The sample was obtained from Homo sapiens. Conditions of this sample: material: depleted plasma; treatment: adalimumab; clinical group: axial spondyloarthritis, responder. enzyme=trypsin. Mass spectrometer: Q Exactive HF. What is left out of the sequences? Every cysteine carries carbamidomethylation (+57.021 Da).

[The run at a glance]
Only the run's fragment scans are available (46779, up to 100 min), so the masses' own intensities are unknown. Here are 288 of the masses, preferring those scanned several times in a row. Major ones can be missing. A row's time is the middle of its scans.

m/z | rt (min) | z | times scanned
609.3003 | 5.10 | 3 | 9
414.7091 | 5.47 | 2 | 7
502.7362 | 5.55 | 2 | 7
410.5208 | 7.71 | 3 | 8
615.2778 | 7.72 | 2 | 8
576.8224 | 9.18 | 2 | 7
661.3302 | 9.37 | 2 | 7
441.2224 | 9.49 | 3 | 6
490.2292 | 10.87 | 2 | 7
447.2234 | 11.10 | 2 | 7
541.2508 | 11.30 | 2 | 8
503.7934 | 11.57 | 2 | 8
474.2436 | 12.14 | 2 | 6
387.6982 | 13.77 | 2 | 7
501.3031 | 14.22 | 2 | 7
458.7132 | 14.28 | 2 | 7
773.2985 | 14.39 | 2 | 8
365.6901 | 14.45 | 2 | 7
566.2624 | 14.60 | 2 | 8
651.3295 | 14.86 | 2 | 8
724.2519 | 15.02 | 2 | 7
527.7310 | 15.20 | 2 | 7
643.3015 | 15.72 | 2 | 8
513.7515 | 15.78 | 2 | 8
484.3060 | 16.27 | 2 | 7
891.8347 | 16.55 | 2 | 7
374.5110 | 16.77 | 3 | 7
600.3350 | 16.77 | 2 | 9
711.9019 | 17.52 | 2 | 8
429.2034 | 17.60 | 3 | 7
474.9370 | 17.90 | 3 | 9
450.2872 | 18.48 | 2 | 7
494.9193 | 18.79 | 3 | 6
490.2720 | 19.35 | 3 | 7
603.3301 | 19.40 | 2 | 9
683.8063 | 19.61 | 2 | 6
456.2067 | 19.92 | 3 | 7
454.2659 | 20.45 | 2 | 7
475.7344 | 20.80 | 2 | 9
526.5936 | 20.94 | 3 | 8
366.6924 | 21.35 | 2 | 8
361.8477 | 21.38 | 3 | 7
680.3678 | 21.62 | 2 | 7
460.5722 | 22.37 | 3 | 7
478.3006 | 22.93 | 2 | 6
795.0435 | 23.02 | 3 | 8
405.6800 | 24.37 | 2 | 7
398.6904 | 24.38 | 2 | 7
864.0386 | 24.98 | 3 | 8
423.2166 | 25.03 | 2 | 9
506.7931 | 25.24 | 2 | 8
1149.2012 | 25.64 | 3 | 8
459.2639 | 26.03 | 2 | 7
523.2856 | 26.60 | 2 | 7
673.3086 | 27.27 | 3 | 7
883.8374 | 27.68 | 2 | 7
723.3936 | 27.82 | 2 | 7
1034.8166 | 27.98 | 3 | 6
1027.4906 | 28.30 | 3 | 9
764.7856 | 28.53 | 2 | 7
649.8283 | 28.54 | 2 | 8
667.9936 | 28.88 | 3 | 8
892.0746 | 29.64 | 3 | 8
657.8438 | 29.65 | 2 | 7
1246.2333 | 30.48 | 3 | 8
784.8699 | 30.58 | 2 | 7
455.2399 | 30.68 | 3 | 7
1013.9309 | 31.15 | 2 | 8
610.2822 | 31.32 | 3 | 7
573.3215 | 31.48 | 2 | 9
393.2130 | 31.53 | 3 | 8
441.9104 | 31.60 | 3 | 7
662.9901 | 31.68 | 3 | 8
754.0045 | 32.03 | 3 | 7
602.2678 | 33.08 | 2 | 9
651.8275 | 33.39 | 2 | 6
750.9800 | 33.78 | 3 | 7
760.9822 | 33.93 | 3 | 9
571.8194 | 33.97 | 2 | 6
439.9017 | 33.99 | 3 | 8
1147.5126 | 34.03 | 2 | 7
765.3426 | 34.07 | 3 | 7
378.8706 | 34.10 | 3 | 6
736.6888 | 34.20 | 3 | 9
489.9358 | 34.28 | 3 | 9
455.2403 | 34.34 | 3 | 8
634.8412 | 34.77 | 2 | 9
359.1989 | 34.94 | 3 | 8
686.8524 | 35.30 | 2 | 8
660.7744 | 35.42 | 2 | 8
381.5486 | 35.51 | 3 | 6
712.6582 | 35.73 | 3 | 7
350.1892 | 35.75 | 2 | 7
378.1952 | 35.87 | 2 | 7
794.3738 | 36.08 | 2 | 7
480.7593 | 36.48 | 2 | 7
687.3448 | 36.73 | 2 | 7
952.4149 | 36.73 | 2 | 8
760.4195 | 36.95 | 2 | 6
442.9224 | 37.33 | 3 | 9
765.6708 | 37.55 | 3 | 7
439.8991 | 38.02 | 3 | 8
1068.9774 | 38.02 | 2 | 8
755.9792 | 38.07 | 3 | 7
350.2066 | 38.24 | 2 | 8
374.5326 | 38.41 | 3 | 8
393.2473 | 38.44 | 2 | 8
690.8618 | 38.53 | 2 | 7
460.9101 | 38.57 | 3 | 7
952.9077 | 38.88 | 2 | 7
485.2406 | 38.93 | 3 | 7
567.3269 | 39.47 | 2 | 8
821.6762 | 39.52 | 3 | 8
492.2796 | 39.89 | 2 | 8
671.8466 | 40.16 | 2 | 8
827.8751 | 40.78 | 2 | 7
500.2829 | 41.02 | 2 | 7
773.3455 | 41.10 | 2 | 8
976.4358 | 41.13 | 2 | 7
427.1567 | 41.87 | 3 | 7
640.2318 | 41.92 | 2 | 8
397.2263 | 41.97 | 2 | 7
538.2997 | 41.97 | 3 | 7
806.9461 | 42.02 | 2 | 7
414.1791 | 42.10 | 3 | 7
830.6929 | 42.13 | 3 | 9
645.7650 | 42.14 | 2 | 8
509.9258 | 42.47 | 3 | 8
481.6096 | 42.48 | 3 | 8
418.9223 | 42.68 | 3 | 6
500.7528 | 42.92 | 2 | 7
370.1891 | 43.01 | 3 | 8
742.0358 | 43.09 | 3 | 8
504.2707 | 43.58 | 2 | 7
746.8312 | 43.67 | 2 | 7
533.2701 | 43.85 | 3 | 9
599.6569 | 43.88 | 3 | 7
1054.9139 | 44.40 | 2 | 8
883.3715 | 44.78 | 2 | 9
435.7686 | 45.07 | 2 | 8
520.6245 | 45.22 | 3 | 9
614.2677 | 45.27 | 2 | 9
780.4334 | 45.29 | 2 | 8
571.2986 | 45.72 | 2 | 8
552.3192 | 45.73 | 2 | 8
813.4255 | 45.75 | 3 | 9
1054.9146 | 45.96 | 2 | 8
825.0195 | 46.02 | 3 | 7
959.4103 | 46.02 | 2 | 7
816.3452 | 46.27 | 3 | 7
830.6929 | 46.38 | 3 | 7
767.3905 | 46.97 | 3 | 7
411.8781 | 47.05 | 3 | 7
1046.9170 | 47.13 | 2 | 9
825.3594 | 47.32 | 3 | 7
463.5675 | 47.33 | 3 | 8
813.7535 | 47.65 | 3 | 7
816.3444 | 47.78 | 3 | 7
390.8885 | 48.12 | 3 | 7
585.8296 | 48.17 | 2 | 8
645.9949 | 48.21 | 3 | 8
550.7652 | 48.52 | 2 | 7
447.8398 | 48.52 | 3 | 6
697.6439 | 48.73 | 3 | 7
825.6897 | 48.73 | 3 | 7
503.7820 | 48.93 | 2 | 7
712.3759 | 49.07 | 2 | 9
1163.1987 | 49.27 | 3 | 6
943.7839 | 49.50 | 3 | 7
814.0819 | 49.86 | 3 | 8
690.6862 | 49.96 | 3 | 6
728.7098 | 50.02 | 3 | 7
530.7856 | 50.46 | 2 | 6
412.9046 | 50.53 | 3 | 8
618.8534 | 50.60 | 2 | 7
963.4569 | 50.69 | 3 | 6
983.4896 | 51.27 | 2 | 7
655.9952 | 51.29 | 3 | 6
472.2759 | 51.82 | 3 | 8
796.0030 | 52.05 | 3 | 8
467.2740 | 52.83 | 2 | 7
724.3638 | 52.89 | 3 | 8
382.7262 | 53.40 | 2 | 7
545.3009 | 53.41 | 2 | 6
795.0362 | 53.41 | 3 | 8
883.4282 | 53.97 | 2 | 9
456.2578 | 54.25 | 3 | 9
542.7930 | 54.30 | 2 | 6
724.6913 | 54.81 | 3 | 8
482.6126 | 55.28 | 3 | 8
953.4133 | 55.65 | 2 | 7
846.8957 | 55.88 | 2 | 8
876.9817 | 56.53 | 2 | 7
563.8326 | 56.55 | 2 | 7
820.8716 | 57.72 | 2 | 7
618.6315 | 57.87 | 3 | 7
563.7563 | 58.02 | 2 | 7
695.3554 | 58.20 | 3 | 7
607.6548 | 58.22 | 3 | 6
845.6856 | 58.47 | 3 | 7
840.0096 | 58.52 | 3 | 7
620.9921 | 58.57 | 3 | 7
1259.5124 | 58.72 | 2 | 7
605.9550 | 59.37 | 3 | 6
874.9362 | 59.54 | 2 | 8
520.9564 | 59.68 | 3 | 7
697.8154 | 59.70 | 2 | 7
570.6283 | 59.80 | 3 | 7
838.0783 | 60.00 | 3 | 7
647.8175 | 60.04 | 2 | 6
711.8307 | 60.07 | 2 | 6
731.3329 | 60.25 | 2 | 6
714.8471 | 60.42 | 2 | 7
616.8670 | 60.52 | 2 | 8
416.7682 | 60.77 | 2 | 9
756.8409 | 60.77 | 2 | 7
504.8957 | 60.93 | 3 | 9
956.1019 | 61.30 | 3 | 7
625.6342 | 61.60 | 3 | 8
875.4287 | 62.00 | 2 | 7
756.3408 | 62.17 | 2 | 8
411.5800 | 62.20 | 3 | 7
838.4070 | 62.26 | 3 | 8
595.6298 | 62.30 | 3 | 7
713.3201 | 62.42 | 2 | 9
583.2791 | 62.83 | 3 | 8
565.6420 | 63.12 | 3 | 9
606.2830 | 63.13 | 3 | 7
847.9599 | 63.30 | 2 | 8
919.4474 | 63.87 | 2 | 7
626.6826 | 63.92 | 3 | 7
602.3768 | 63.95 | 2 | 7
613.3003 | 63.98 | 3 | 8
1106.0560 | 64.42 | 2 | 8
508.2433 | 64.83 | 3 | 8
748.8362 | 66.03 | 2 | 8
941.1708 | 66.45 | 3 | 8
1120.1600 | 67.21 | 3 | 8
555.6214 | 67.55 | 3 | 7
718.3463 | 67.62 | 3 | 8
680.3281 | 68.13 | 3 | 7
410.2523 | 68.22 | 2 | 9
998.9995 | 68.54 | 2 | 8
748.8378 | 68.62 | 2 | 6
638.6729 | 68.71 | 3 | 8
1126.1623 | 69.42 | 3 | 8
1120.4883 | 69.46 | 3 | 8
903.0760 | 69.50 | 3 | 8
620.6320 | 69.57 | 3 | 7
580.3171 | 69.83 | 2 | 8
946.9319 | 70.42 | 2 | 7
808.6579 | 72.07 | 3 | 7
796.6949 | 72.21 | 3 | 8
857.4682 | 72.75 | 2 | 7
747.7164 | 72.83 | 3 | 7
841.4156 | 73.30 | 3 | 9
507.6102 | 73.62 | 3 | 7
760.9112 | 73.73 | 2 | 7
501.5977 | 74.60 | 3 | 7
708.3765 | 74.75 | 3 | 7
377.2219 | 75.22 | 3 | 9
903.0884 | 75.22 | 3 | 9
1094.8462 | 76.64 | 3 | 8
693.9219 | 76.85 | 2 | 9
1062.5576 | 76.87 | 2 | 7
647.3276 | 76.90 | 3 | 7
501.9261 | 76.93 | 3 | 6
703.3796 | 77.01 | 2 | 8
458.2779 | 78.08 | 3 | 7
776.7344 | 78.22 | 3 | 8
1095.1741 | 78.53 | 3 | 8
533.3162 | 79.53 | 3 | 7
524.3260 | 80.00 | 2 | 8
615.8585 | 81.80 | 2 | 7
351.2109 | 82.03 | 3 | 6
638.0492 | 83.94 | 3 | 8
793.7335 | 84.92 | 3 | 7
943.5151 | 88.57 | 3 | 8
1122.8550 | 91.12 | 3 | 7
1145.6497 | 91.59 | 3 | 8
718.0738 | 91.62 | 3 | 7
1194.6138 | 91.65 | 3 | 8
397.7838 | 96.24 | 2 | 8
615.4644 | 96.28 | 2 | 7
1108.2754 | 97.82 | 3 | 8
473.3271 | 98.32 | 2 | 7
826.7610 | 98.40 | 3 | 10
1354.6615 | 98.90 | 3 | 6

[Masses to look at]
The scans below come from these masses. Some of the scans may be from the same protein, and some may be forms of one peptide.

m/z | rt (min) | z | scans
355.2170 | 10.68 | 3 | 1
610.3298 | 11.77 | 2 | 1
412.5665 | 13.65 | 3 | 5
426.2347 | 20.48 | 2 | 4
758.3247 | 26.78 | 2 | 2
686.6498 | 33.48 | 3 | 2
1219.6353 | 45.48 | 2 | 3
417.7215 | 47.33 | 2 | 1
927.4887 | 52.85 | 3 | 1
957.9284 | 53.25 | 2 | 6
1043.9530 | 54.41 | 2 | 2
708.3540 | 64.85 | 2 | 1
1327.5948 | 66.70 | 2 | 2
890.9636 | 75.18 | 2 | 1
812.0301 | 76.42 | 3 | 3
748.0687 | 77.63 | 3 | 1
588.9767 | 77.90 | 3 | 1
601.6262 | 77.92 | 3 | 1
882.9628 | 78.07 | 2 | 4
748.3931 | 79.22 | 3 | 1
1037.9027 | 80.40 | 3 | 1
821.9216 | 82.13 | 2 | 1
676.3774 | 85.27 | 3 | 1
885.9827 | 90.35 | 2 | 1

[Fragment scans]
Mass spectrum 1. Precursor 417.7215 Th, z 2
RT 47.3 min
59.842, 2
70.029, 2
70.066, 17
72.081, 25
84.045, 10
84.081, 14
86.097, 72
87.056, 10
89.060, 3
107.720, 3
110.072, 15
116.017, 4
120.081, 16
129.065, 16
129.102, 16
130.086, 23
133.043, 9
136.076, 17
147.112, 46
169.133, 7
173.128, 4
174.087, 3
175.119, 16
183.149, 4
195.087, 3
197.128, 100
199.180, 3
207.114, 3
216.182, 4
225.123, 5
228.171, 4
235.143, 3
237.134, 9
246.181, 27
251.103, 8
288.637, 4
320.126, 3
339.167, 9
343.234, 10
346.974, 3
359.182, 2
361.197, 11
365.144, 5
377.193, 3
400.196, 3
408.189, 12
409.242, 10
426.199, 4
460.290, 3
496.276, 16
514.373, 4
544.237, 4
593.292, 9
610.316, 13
Proposed peptide: (pyro)-QINSYVK
Confidence: 0.99
Fragment matches: 72.081 imm. V, 84.045 a1, 84.081 imm. K-NH3, 86.097 imm. L/I, 87.056 imm. N, 129.102 y1-H2O, 130.086 y1-NH3, 136.076 imm. Y, 147.112 y1, 197.128 a2, 207.114 b2-H2O, 225.123 b2, 228.171 y2-H2O, 246.181 y2, 251.103 internal-SY, 339.167 b3, 365.144 internal-NSY, 408.189 b4-H2O, 409.242 y3, 426.199 b4, 496.276 y4, 593.292 y5-NH3, 610.316 y5

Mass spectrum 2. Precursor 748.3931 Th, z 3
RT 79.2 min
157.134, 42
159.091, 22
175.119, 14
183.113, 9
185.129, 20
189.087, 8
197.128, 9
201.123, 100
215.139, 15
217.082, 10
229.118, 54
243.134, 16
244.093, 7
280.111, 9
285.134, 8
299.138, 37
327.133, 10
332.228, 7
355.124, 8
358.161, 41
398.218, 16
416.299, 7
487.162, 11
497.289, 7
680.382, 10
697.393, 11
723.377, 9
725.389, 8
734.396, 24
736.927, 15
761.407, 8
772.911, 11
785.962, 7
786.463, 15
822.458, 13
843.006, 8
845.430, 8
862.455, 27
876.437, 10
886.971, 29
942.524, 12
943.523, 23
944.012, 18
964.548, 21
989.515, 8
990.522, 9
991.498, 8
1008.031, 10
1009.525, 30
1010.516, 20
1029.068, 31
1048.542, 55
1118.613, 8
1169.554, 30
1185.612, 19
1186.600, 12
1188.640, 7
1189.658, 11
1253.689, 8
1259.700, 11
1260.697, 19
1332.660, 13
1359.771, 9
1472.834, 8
Proposed peptide: DLEIEVVLFHPNYNIN(deam)GKK
Confidence: 0.70
Next best: DLEIEVVLFHPNYN(deam)INGKK - 0.15; DLEIEVVLFHPN(deam)YNINGKK - 0.10
The fragments leave the site open.
Fragment matches for the first candidate: 201.123 a2, 229.118 b2, 332.228 y3, 358.161 b3, 398.218 internal-LFH, 497.289 internal-VLFH, 723.377 y12++, 772.911 y13++, 822.458 y14++, 886.971 y15++, 943.523 y16++, 1008.031 y17++, 1048.542 y9, 1185.612 y10, 1332.660 y11

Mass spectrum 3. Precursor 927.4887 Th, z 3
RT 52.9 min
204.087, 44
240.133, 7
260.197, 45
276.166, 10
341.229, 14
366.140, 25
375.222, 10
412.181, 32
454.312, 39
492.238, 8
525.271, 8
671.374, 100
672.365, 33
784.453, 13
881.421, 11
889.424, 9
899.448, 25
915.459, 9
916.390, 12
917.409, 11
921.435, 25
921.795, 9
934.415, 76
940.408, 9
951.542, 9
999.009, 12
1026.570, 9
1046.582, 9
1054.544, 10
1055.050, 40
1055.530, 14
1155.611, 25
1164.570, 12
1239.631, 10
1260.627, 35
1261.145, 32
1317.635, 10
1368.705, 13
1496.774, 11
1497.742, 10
Proposed peptide: ALRLPPTTTCQQ(deam)Q(deam)KEELLPAQDIK
Confidence: 0.60
Next best: ALRLPPTTTCQ(deam)QQ(deam)KEELLPAQDIK - 0.25; ALRLPPTTTCQQ(deam)QKEELLPAQDIK selected as M+1 - 0.05
Fragment matches for the first candidate: 260.197 y2, 341.229 b3, 375.222 y3, 412.181 internal-PAQD, 454.312 b4, 671.374 y6, 784.453 y7, 915.459 y15++, 921.795 p-NH3+++, 999.009 b17++, 1026.570 y9, 1055.530 b18++, 1155.611 y10, 1239.631 b11, 1261.145 b22++, 1368.705 b12, 1497.742 b13

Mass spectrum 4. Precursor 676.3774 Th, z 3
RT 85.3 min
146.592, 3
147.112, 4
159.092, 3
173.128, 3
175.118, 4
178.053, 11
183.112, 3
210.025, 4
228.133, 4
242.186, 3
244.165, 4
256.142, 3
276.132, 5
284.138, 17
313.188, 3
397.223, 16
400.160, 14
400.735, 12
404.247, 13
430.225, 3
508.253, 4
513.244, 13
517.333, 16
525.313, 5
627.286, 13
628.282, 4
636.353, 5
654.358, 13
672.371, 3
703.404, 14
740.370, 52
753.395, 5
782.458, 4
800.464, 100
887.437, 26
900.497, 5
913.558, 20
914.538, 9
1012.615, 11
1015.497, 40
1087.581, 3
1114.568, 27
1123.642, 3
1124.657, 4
Proposed peptide: DFHINLFQVLPWLKEK
Confidence: 0.99
Fragment matches: 147.112 y1, 159.092 imm. W, 228.133 internal-IN, 242.186 internal-LK, 256.142 internal-PW-CO, 276.132 internal-FQ, 284.138 internal-PW, 397.223 internal-LPW, 400.160 b3, 400.735 y6++, 404.247 y3, 508.253 b8++, 513.244 b4, 517.333 y4, 525.313 internal-PWLK, 627.286 b5, 654.358 internal-PWLKE, 740.370 b6, 782.458 y6-H2O, 800.464 y6, 887.437 b7, 1012.615 y8, 1015.497 b8, 1114.568 b9, 1123.642 y9-NH3

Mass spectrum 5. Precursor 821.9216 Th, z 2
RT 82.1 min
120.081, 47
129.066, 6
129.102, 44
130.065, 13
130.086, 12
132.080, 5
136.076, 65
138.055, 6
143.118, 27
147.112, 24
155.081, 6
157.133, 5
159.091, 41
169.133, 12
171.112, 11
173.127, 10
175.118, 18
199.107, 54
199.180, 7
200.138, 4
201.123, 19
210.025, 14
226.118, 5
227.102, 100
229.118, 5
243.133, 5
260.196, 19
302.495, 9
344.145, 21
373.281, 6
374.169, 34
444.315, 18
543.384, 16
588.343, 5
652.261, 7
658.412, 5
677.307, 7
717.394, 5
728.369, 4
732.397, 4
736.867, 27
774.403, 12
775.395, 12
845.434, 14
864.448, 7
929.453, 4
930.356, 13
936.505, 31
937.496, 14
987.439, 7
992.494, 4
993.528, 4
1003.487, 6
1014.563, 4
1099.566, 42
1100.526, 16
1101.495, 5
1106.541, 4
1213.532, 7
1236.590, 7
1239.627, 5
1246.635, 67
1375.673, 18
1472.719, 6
Proposed peptide: GIPEFYDYDVALIK
Confidence: 0.99
Fragment matches: 120.081 imm. F, 129.102 y1-H2O, 130.086 y1-NH3, 136.076 imm. Y, 143.118 a2, 147.112 y1, 171.112 b2, 199.107 internal-PE-CO, 227.102 internal-PE, 260.196 y2, 373.281 y3, 374.169 internal-PEF, 444.315 y4, 543.384 y5, 652.261 internal-PEFYD, 658.412 y6, 736.867 y12++, 936.505 y8, 1099.566 y9, 1246.635 y10, 1375.673 y11, 1472.719 y12

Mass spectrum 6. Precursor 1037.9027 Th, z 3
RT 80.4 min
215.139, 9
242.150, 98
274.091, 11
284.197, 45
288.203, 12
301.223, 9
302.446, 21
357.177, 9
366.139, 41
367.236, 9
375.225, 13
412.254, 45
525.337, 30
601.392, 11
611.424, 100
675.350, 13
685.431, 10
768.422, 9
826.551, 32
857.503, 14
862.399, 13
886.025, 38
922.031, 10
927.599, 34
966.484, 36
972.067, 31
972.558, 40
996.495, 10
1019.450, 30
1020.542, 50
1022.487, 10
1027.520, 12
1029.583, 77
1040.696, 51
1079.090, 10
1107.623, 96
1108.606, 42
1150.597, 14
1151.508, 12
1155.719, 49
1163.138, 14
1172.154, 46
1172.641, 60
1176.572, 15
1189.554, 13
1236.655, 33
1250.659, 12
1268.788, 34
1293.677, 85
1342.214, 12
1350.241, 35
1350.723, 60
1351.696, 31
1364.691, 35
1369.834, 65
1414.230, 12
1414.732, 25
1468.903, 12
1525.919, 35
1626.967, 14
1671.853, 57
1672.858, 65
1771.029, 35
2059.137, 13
Proposed peptide: AVLQLNEEGVDTAGSTGVTLN(deam)LTSKPIILR selected as M+1
Confidence: 0.90
Fragment matches: 215.139 internal-TL, 242.150 internal-LQ, 284.197 b3, 288.203 y2, 357.177 internal-LNE, 412.254 b4, 525.337 b5, 611.424 y5, 685.431 y12++, 768.422 b7, 826.551 y7, 857.503 y16++, 886.025 y17++, 927.599 y8, 972.067 y19++, 1029.583 y20++, 1040.696 y9, 1079.090 y21++, 1107.623 y22++, 1155.719 y10, 1163.138 y23-H2O++, 1172.154 y23++, 1236.655 y24++, 1250.659 b25++, 1268.788 y11, 1293.677 y25++, 1350.241 y26++, 1369.834 y12, 1414.230 y27++, 1414.732 y27++ isotope, 1468.903 y13, 1525.919 y14, 1626.967 y15, 1771.029 y17

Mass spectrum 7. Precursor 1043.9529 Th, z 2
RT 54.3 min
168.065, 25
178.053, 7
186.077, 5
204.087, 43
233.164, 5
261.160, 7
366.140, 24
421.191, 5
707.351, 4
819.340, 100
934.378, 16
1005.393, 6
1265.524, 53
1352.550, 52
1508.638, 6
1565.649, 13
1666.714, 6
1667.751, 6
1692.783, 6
Proposed peptide: FLCTGGVSPYADPNTCRGD
Confidence: 0.99
Fragment matches: 233.164 a2, 261.160 b2, 421.191 b3, 819.340 y7, 934.378 y8, 1005.393 y9, 1265.524 y11, 1352.550 y12, 1508.638 y14, 1565.649 y15, 1666.714 y16

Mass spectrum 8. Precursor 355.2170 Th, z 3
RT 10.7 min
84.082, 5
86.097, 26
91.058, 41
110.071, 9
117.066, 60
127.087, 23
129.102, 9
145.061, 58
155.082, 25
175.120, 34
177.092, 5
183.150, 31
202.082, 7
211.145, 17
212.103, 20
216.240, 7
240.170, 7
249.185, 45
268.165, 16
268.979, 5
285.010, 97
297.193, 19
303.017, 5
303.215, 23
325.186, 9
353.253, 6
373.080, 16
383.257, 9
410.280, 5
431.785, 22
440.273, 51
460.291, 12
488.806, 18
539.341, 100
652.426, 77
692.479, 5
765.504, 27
Proposed peptide: SGGPLIVHKR
Confidence: 0.99
Fragment matches: 86.097 imm. L/I, 110.071 imm. H, 117.066 a2, 127.087 internal-GP-CO, 145.061 b2, 155.082 internal-GP, 175.120 y1, 183.150 internal-PL-CO, 202.082 b3, 211.145 internal-PL, 212.103 internal-GGP, 268.165 internal-GPL, 303.215 y2, 325.186 internal-GGPL, 383.257 y6++, 431.785 y7++, 440.273 y3, 460.291 y8++, 488.806 y9++, 539.341 y4, 652.426 y5, 765.504 y6

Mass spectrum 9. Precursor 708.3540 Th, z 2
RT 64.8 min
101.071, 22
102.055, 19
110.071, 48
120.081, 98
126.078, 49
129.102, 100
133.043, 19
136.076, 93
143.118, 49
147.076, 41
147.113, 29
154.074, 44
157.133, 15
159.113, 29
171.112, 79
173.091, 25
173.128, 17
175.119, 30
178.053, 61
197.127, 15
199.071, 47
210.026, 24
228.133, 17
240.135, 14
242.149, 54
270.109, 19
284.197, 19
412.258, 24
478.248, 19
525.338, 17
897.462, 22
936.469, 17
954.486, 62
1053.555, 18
Proposed peptide: AVLQLNEEGVDTAG
Confidence: 0.99
Fragment matches: 101.071 imm. Q, 102.055 imm. E, 143.118 a2, 147.076 y2, 171.112 b2, 284.197 b3, 412.258 b4, 525.338 b5, 897.462 b8, 936.469 b9-H2O, 954.486 b9, 1053.555 b10

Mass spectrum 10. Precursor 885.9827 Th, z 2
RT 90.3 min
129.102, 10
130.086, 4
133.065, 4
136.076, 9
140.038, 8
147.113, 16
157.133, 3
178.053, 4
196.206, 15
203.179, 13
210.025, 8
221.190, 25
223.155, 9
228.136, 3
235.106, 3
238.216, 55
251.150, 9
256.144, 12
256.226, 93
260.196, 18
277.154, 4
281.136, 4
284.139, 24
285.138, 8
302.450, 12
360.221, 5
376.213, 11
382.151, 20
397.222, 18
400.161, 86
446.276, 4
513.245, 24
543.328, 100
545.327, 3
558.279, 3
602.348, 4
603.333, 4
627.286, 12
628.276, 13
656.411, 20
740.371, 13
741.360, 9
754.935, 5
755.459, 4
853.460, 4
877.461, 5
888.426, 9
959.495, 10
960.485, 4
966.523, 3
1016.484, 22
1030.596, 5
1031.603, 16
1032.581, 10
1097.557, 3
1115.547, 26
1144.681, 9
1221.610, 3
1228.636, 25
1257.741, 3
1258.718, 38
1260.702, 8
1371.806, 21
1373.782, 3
Against scan 4, the neutral mass is about 256.16 Da lighter. Shared peaks include that scan's b3, b4, b5, b6 and y1.
Proposed peptide: DFHINLFQ(deam)VLPWLK
Confidence: 0.60
Next best: DFHIN(deam)LFQVLPWLK - 0.10
The fragments leave the site open.
Fragment matches for the first candidate: 129.102 y1-H2O, 130.086 y1-NH3, 147.113 y1, 223.155 internal-HI-CO, 228.136 internal-IN, 235.106 a2, 251.150 internal-HI, 256.144 internal-PW-CO, 260.196 y2, 284.139 internal-PW, 382.151 b3-H2O, 397.222 internal-LPW, 400.161 b3, 446.276 y3, 513.245 b4, 543.328 y4, 558.279 b9++, 627.286 b5, 656.411 y5, 740.371 b6, 754.935 y12++, 877.461 p-NH3++, 1016.484 b8, 1115.547 b9, 1144.681 y9, 1228.636 b10, 1258.718 y10, 1371.806 y11

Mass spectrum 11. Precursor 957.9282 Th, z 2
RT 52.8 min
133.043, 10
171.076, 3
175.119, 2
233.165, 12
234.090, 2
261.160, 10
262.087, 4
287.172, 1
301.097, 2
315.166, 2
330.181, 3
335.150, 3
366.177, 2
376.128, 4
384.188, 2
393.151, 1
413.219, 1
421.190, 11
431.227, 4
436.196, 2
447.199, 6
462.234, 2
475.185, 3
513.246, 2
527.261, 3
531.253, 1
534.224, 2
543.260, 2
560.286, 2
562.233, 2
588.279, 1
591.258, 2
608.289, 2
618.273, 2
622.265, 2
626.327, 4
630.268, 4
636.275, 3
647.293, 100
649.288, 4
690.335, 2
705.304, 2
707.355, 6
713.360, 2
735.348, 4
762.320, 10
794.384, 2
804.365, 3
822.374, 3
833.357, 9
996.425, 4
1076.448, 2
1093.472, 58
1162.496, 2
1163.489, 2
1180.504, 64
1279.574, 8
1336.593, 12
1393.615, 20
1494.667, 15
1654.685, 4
Against scan 7, the neutral mass is about 172.05 Da lighter. Shared peaks include scan 7's b2 and b3. Moved by the same mass: scan 7's y7 to 647.293 (y5 here), y8 to 762.320 (y6 here), y9 to 833.357 (y7 here), y11 to 1093.472 (y9 here), y12 to 1180.504 (y10 here).
Proposed peptide: FLCTGGVSPYADPNTCR
Confidence: 0.99
Fragment matches: 133.043 imm. C(cam), 175.119 y1, 233.165 a2, 234.090 internal-CT-CO, 261.160 b2, 262.087 internal-CT, 315.166 internal-TGGV, 335.150 y2, 376.128 internal-NTC, 421.190 b3, 436.196 y3, 608.289 a6, 618.273 b6-H2O, 630.268 y5-NH3, 636.275 b6, 647.293 y5, 707.355 a7, 735.348 b7, 762.320 y6, 794.384 a8, 804.365 b8-H2O, 822.374 b8, 833.357 y7, 996.425 y8, 1076.448 y9-NH3, 1093.472 y9, 1162.496 y10-H2O, 1180.504 y10, 1279.574 y11, 1336.593 y12, 1393.615 y13, 1494.667 y14, 1654.685 y15

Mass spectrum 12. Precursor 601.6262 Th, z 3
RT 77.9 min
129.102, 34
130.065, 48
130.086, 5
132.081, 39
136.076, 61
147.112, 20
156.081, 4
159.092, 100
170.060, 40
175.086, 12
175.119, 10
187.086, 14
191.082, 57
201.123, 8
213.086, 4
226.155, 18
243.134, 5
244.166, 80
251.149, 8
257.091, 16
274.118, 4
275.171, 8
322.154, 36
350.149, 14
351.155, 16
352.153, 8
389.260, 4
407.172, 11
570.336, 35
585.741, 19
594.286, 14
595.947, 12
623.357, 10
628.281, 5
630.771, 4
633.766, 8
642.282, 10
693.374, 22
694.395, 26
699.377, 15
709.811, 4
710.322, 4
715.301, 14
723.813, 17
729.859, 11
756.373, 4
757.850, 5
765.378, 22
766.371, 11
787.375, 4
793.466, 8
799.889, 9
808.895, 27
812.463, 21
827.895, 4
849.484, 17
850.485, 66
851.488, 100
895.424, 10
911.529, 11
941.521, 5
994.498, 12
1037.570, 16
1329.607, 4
Proposed peptide: WSAGLTSSQVDLYIPK, carrying a calcium ion in place of two protons (+37.947 Da) at an undetermined site
Confidence: 0.40
Fragment matches: 129.102 y1-H2O, 130.086 y1-NH3, 136.076 imm. Y, 147.112 y1, 159.092 imm. W, 226.155 y2-H2O, 244.166 y2, 274.118 b2, 594.286 y10++, 595.947 p-NH3+++, 729.859 y13++, 756.373 y14-H2O++, 765.378 y14++, 799.889 y15-H2O++, 808.895 y15++

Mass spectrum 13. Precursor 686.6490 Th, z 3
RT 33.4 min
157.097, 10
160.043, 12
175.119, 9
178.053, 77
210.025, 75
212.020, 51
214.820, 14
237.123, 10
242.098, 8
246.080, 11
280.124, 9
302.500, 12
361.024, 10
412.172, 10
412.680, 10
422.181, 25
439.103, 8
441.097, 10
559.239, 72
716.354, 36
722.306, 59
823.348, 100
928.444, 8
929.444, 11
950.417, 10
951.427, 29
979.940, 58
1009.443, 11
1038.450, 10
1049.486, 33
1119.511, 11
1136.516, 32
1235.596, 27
Proposed peptide: VGSQ(deam)YRLEDSVTYHCSR
Confidence: 0.90
Fragment matches: 157.097 b2, 175.119 y1, 280.124 y4++, 412.172 y6++, 422.181 y3, 559.239 y4, 722.306 y5, 823.348 y6, 951.427 y15++, 979.940 y16++, 1009.443 y8, 1049.486 b9, 1119.511 b10-NH3, 1136.516 b10, 1235.596 b11

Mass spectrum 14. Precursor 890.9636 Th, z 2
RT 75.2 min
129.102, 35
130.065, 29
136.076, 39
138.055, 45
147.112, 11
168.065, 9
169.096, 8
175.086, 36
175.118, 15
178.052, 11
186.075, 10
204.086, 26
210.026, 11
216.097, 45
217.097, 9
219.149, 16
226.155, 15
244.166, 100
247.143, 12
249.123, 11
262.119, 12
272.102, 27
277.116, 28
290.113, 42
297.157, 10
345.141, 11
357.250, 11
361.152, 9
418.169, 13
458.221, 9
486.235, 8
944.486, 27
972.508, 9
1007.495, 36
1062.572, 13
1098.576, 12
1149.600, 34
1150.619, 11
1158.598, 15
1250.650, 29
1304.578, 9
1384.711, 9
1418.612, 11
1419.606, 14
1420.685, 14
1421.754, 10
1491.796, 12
Proposed peptide: W(ox)SAGLTSSQVDLYIPK
Confidence: 0.75
Fragment matches: 129.102 y1-H2O, 136.076 imm. Y, 147.112 y1, 175.086 a1, 216.097 internal-SQ, 226.155 y2-H2O, 244.166 y2, 262.119 a2, 272.102 b2-H2O, 290.113 b2, 357.250 y3, 361.152 b3, 418.169 b4, 1062.572 y9, 1149.600 y10, 1250.650 y11, 1491.796 y14

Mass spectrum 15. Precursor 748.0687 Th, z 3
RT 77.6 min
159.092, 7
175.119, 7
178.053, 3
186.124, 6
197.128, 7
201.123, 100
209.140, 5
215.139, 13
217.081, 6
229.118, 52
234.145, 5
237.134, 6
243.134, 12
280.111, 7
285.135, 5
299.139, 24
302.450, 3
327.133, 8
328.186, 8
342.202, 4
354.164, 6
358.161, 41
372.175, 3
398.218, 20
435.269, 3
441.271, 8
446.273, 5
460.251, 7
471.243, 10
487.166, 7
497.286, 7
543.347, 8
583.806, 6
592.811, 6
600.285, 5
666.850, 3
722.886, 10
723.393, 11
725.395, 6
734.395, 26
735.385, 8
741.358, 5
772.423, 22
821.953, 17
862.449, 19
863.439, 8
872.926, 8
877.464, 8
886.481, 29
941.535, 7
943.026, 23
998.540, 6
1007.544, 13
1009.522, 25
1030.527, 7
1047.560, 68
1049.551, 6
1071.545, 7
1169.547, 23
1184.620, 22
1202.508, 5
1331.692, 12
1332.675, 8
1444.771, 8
Proposed peptide: DLEIEVVLFHPNYNINGKK
Confidence: 0.99
Fragment matches: 186.124 internal-GK, 201.123 a2, 215.139 internal-LE-CO, 229.118 b2, 243.134 internal-LE, 285.135 internal-FH, 328.186 internal-EVV, 342.202 internal-IEV, 354.164 internal-EIE-H2O, 358.161 b3, 372.175 internal-EIE, 398.218 internal-LFH, 441.271 internal-IEVV, 446.273 y4, 471.243 b4, 497.286 internal-VLFH, 592.811 y10++, 600.285 b5, 722.886 y12++, 723.393 y12++ isotope, 772.423 y13++, 821.953 y14++, 877.464 y15-H2O++, 886.481 y15++, 943.026 y16++, 998.540 y17-H2O++, 1007.544 y17++, 1030.527 y9-NH3, 1047.560 y9, 1184.620 y10, 1331.692 y11, 1444.771 y12

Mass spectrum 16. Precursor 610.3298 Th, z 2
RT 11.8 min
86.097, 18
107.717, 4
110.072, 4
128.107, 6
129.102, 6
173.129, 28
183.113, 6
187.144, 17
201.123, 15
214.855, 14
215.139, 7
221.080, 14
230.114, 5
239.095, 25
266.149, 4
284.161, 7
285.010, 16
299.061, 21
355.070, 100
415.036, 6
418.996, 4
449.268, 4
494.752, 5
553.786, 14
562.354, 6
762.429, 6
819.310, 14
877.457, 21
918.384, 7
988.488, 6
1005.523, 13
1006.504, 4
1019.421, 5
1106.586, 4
Proposed peptide: ITQDAQ(deam)LKSSK
Confidence: 0.98
Fragment matches: 86.097 imm. L/I, 129.102 y1-H2O, 187.144 a2, 215.139 b2, 449.268 y4, 494.752 y9-NH3++, 553.786 y10++, 562.354 y5, 762.429 y7, 877.457 y8, 988.488 y9-NH3, 1005.523 y9, 1106.586 y10

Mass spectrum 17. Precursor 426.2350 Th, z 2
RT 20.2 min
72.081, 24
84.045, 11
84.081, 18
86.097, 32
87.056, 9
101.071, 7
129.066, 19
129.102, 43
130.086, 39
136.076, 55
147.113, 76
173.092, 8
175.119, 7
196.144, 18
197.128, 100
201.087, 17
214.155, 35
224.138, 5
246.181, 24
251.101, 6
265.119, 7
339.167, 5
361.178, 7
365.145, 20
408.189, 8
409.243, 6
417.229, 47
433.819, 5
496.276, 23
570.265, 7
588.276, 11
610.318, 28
Compared with scan 1, this peptide measures about 17.03 Da heavier. Shared peaks include scan 1's y1, y2, y3, y4 and y5.
Proposed peptide: QINSYVK
Confidence: 0.99
Fragment matches: 72.081 imm. V, 84.045 imm. Q-NH3, 84.081 imm. K-NH3, 86.097 imm. L/I, 87.056 imm. N, 101.071 a1, 129.102 y1-H2O, 130.086 y1-NH3, 136.076 imm. Y, 147.113 y1, 214.155 a2, 224.138 b2-H2O, 246.181 y2, 251.101 internal-SY, 339.167 b3-NH3, 365.145 internal-NSY, 409.243 y3, 417.229 p-H2O++, 496.276 y4, 588.276 b5-H2O, 610.318 y5

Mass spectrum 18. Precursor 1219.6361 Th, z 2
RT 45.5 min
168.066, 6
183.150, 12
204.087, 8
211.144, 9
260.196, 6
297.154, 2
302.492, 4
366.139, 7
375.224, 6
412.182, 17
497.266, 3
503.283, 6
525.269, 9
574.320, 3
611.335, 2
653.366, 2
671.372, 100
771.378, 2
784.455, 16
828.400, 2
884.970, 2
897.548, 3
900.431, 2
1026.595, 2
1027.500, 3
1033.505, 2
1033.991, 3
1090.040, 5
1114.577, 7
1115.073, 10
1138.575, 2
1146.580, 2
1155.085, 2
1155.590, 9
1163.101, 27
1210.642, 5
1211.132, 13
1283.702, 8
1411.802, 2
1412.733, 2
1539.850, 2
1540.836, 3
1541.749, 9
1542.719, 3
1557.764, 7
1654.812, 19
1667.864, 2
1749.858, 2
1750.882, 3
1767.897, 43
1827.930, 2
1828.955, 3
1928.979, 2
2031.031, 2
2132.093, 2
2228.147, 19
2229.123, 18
Proposed peptide: LPPTTTCQQQKEELLPAQDIK
Confidence: 0.99
Fragment matches: 183.150 a2, 211.144 b2, 260.196 y2, 297.154 internal-PAQ, 375.224 y3, 412.182 internal-PAQD, 503.283 y4, 525.269 internal-PAQDI, 574.320 y5, 611.335 b6, 653.366 y6-H2O, 671.372 y6, 771.378 b7, 784.455 y7, 897.548 y8, 1026.595 y9, 1027.500 b9, 1090.040 b19++, 1114.577 y19++, 1115.073 y19++ isotope, 1146.580 b20++, 1163.101 y20++, 1210.642 p-H2O++, 1211.132 p-NH3++, 1283.702 y11, 1411.802 y12, 1539.850 y13, 1541.749 b13, 1654.812 b14, 1667.864 y14, 1749.858 b15-H2O, 1750.882 b15-NH3, 1767.897 b15, 1827.930 y15, 1928.979 y16, 2228.147 y19

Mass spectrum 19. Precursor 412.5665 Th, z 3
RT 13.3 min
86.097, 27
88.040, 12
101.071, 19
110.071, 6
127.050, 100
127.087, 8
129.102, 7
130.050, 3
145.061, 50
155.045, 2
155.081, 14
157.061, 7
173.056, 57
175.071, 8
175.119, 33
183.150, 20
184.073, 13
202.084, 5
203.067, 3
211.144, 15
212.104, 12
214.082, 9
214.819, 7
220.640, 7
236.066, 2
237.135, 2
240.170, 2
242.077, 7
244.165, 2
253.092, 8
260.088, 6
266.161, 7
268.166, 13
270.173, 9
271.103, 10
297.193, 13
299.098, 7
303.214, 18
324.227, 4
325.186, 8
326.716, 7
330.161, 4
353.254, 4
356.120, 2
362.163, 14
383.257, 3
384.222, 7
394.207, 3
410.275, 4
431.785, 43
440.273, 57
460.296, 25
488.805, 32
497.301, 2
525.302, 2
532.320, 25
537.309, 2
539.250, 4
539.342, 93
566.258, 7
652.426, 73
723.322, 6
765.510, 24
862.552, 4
Against scan 8, the neutral mass is about 172.05 Da heavier. The peaks in common include scan 8's y3, y4, y5, y6, y6++, y7++, y8++ and y9++.
Proposed peptide: GDSGGPLIVHKR
Confidence: 0.99
Fragment matches: 86.097 imm. L/I, 88.040 imm. D, 110.071 imm. H, 127.087 internal-GP-CO, 145.061 a2, 155.045 b2-H2O, 155.081 internal-GP, 173.056 b2, 175.071 internal-DS-CO, 175.119 y1, 183.150 internal-PL-CO, 184.073 internal-SGG-H2O, 202.084 internal-SGG, 203.067 internal-DS, 211.144 internal-PL, 212.104 internal-GGP, 220.640 y3++, 237.135 internal-VH, 242.077 b3-H2O, 260.088 b3, 266.161 internal-HK, 268.166 internal-GPL, 270.173 y4++, 299.098 b4-H2O, 303.214 y2, 324.227 internal-PLI, 325.186 internal-GGPL, 326.716 y5++, 356.120 b5-H2O, 383.257 y6++, 431.785 y7++, 440.273 y3, 460.296 y8++, 488.805 y9++, 532.320 y10++, 539.342 y4, 566.258 b7-H2O, 652.426 y5, 765.510 y6

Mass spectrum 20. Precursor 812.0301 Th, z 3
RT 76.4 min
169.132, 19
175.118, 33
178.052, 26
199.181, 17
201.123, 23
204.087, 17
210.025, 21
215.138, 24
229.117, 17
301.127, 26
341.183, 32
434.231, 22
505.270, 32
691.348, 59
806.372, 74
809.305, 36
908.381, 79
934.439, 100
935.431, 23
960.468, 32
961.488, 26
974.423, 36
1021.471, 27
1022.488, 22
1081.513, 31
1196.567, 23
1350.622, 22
Proposed peptide: HYYESEVLAM(ox)NFQDWATASR
Confidence: 0.99
Fragment matches: 175.118 y1, 201.123 internal-EV-CO, 229.117 internal-EV, 301.127 b2, 434.231 y4, 505.270 y5, 691.348 y6, 806.372 y7, 809.305 b6, 908.381 b7, 934.439 y8, 1021.471 b8, 1081.513 y9

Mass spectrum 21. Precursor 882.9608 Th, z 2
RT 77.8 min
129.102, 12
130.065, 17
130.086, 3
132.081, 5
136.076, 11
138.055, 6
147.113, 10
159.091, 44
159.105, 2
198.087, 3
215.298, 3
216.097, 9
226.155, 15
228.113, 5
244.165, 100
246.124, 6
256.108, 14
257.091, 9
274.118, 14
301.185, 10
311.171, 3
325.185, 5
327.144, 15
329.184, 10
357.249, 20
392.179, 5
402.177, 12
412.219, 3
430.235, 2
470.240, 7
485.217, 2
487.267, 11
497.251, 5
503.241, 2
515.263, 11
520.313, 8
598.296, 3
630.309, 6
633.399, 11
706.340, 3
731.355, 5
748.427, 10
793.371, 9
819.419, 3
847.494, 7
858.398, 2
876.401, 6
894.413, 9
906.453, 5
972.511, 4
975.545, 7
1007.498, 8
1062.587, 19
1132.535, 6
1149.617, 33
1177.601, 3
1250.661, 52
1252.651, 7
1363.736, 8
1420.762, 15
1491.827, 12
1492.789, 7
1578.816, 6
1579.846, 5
Proposed peptide: WSAGLTSSQVDLYIPK
Confidence: 0.99
Fragment matches: 129.102 y1-H2O, 130.086 y1-NH3, 136.076 imm. Y, 147.113 y1, 159.091 imm. W, 198.087 internal-SQ-H2O, 216.097 internal-SQ, 226.155 y2-H2O, 244.165 y2, 246.124 a2, 256.108 b2-H2O, 274.118 b2, 327.144 b3-H2O, 329.184 internal-SAGL, 357.249 y3, 392.179 internal-DLY, 402.177 b4, 487.267 a5, 497.251 b5-H2O, 515.263 b5, 520.313 y4, 598.296 b6-H2O, 633.399 y5, 748.427 y6, 847.494 y7, 975.545 y8, 1062.587 y9, 1132.535 b11, 1149.617 y10, 1250.661 y11, 1363.736 y12, 1420.762 y13, 1491.827 y14, 1578.816 y15

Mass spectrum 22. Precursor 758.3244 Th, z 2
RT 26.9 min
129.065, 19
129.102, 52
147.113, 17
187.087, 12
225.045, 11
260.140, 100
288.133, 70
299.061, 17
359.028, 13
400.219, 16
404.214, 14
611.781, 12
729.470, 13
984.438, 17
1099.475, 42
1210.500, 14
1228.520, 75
Proposed peptide: WTEWFDEDYPK
Confidence: 0.85
Fragment matches: 129.102 y1-H2O, 147.113 y1, 260.140 a2, 288.133 b2, 1099.475 y8, 1210.500 y9-H2O, 1228.520 y9

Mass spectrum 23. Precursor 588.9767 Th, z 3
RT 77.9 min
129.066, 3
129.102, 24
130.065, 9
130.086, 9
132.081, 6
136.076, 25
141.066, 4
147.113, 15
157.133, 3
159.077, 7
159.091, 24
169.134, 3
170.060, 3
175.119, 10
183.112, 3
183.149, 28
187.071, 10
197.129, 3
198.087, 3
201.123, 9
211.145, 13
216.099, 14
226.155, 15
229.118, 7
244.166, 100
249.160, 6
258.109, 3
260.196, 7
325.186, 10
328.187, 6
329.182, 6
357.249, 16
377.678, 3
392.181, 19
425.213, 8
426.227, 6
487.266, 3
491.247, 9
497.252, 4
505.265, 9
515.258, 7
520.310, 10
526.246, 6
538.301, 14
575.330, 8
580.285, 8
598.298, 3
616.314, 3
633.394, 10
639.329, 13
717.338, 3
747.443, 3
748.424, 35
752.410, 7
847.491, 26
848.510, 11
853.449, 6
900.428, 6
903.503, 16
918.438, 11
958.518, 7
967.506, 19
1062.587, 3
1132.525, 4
The same neutral mass as scan 21, in a different charge state and at about the same time. The peaks in common include scan 21's y1, y2, y3, y4, y5, y6, y7 and y9.
Proposed peptide: WSAGLTSSQVDLYIPK
Confidence: 0.99
Fragment matches: 129.066 internal-AG, 129.102 y1-H2O, 130.086 y1-NH3, 136.076 imm. Y, 141.066 internal-SA-H2O, 147.113 y1, 159.077 internal-SA, 159.091 imm. W, 183.149 internal-IP-CO, 198.087 internal-SQ-H2O, 201.123 internal-DL-CO, 211.145 internal-IP, 216.099 internal-SQ, 226.155 y2-H2O, 229.118 internal-DL, 244.166 y2, 328.187 internal-VDL, 329.182 internal-SAGL, 357.249 y3, 392.181 internal-DLY, 487.266 a5, 491.247 internal-VDLY, 497.252 b5-H2O, 505.265 internal-DLYI, 515.258 b5, 520.310 y4, 598.298 b6-H2O, 616.314 b6, 633.394 y5, 748.424 y6, 847.491 y7, 900.428 b9-H2O, 918.438 b9, 958.518 y8-NH3, 1062.587 y9, 1132.525 b11

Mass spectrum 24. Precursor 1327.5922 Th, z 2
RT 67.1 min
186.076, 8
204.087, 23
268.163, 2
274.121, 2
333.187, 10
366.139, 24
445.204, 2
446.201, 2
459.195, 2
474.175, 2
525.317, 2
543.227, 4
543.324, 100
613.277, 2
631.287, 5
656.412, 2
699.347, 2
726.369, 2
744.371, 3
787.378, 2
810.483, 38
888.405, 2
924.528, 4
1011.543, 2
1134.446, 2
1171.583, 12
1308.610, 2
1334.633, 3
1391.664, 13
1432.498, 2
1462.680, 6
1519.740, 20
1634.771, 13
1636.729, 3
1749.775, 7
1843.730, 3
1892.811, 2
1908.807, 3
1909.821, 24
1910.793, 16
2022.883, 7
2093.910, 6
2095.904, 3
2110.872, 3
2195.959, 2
Proposed peptide: WSGQTAICDN(deam)GAGYCSNPGIPIGTR selected as M+1
Confidence: 0.90
Fragment matches: 268.163 internal-PGI, 274.121 b2, 333.187 y3, 459.195 b4, 525.317 y5-H2O, 543.227 b5-NH3, 543.324 y5, 613.277 b6-H2O, 631.287 b6, 656.412 y6, 726.369 b7-H2O, 744.371 b7, 810.483 y8, 924.528 y9, 1011.543 y10, 1134.446 b10, 1171.583 y11, 1334.633 y12, 1391.664 y13, 1519.740 y15, 1634.771 y16, 1749.775 y17, 1843.730 b17, 1892.811 y18-NH3, 1909.821 y18, 2022.883 y19, 2093.910 y20, 2110.872 b20

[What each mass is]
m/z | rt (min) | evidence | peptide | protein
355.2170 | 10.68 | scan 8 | SGGPLIVHKR | CFB
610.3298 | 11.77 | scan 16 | ITQDAQ(deam)LKSSK | SERPINA6
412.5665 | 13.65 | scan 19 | GDSGGPLIVHKR | CFB
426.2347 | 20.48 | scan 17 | QINSYVK | SERPINA6
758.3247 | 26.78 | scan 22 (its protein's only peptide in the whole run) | WTEWFDEDYPK | MUC5B (rests on one peptide)
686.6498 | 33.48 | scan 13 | VGSQ(deam)YRLEDSVTYHCSR | CFB
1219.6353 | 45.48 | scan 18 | LPPTTTCQQQKEELLPAQDIK | CFB
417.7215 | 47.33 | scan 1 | (pyro)-QINSYVK | SERPINA6
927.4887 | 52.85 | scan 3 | ALRLPPTTTCQQ(deam)Q(deam)KEELLPAQDIK (modification uncertain) | CFB
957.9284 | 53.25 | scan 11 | FLCTGGVSPYADPNTCR | CFB
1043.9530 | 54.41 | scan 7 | FLCTGGVSPYADPNTCRGD | CFB
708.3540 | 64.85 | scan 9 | AVLQLNEEGVDTAG | SERPINA6
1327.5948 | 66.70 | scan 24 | WSGQTAICDN(deam)GAGYCSNPGIPIGTR selected as M+1 | CFB
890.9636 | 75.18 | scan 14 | W(ox)SAGLTSSQVDLYIPK (uncertain) | SERPINA6, if the peptide is right
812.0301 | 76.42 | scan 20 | HYYESEVLAM(ox)NFQDWATASR | SERPINA6
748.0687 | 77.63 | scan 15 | DLEIEVVLFHPNYNINGKK | CFB
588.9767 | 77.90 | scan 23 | WSAGLTSSQVDLYIPK | SERPINA6
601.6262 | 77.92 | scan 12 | WSAGLTSSQVDLYIPK, carrying a calcium ion in place of two protons (+37.947 Da) at an undetermined site (only a guess) | SERPINA6, if the peptide is right
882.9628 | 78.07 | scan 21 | WSAGLTSSQVDLYIPK | SERPINA6
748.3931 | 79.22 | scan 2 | DLEIEVVLFHPNYNIN(deam)GKK (site uncertain) | CFB
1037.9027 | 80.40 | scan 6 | AVLQLNEEGVDTAGSTGVTLN(deam)LTSKPIILR selected as M+1 | SERPINA6
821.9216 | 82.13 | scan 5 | GIPEFYDYDVALIK | CFB
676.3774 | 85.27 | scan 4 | DFHINLFQVLPWLKEK | CFB
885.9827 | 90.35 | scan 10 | DFHINLFQ(deam)VLPWLK (uncertain) | CFB, if the peptide is right

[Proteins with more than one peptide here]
- Scans 1, 6, 9, 16, 17, 20, 21 and 23: 6 peptides of Corticosteroid-binding globulin (SERPINA6, P08185). These scans cover residues 149-175, 288-303, 334-344 and 349-378 of its 405 residues. Scans 12 and 14 may belong here too.
- Scans 2, 3, 4, 5, 7, 8, 11, 13, 15, 18, 19 and 24: 11 peptides of Complement factor B (CFB, P00751). These scans cover residues 151-175, 177-193, 547-565, 568-581, 606-629, 680-708 and 740-755 of its 764 residues. Scan 10 may belong here too.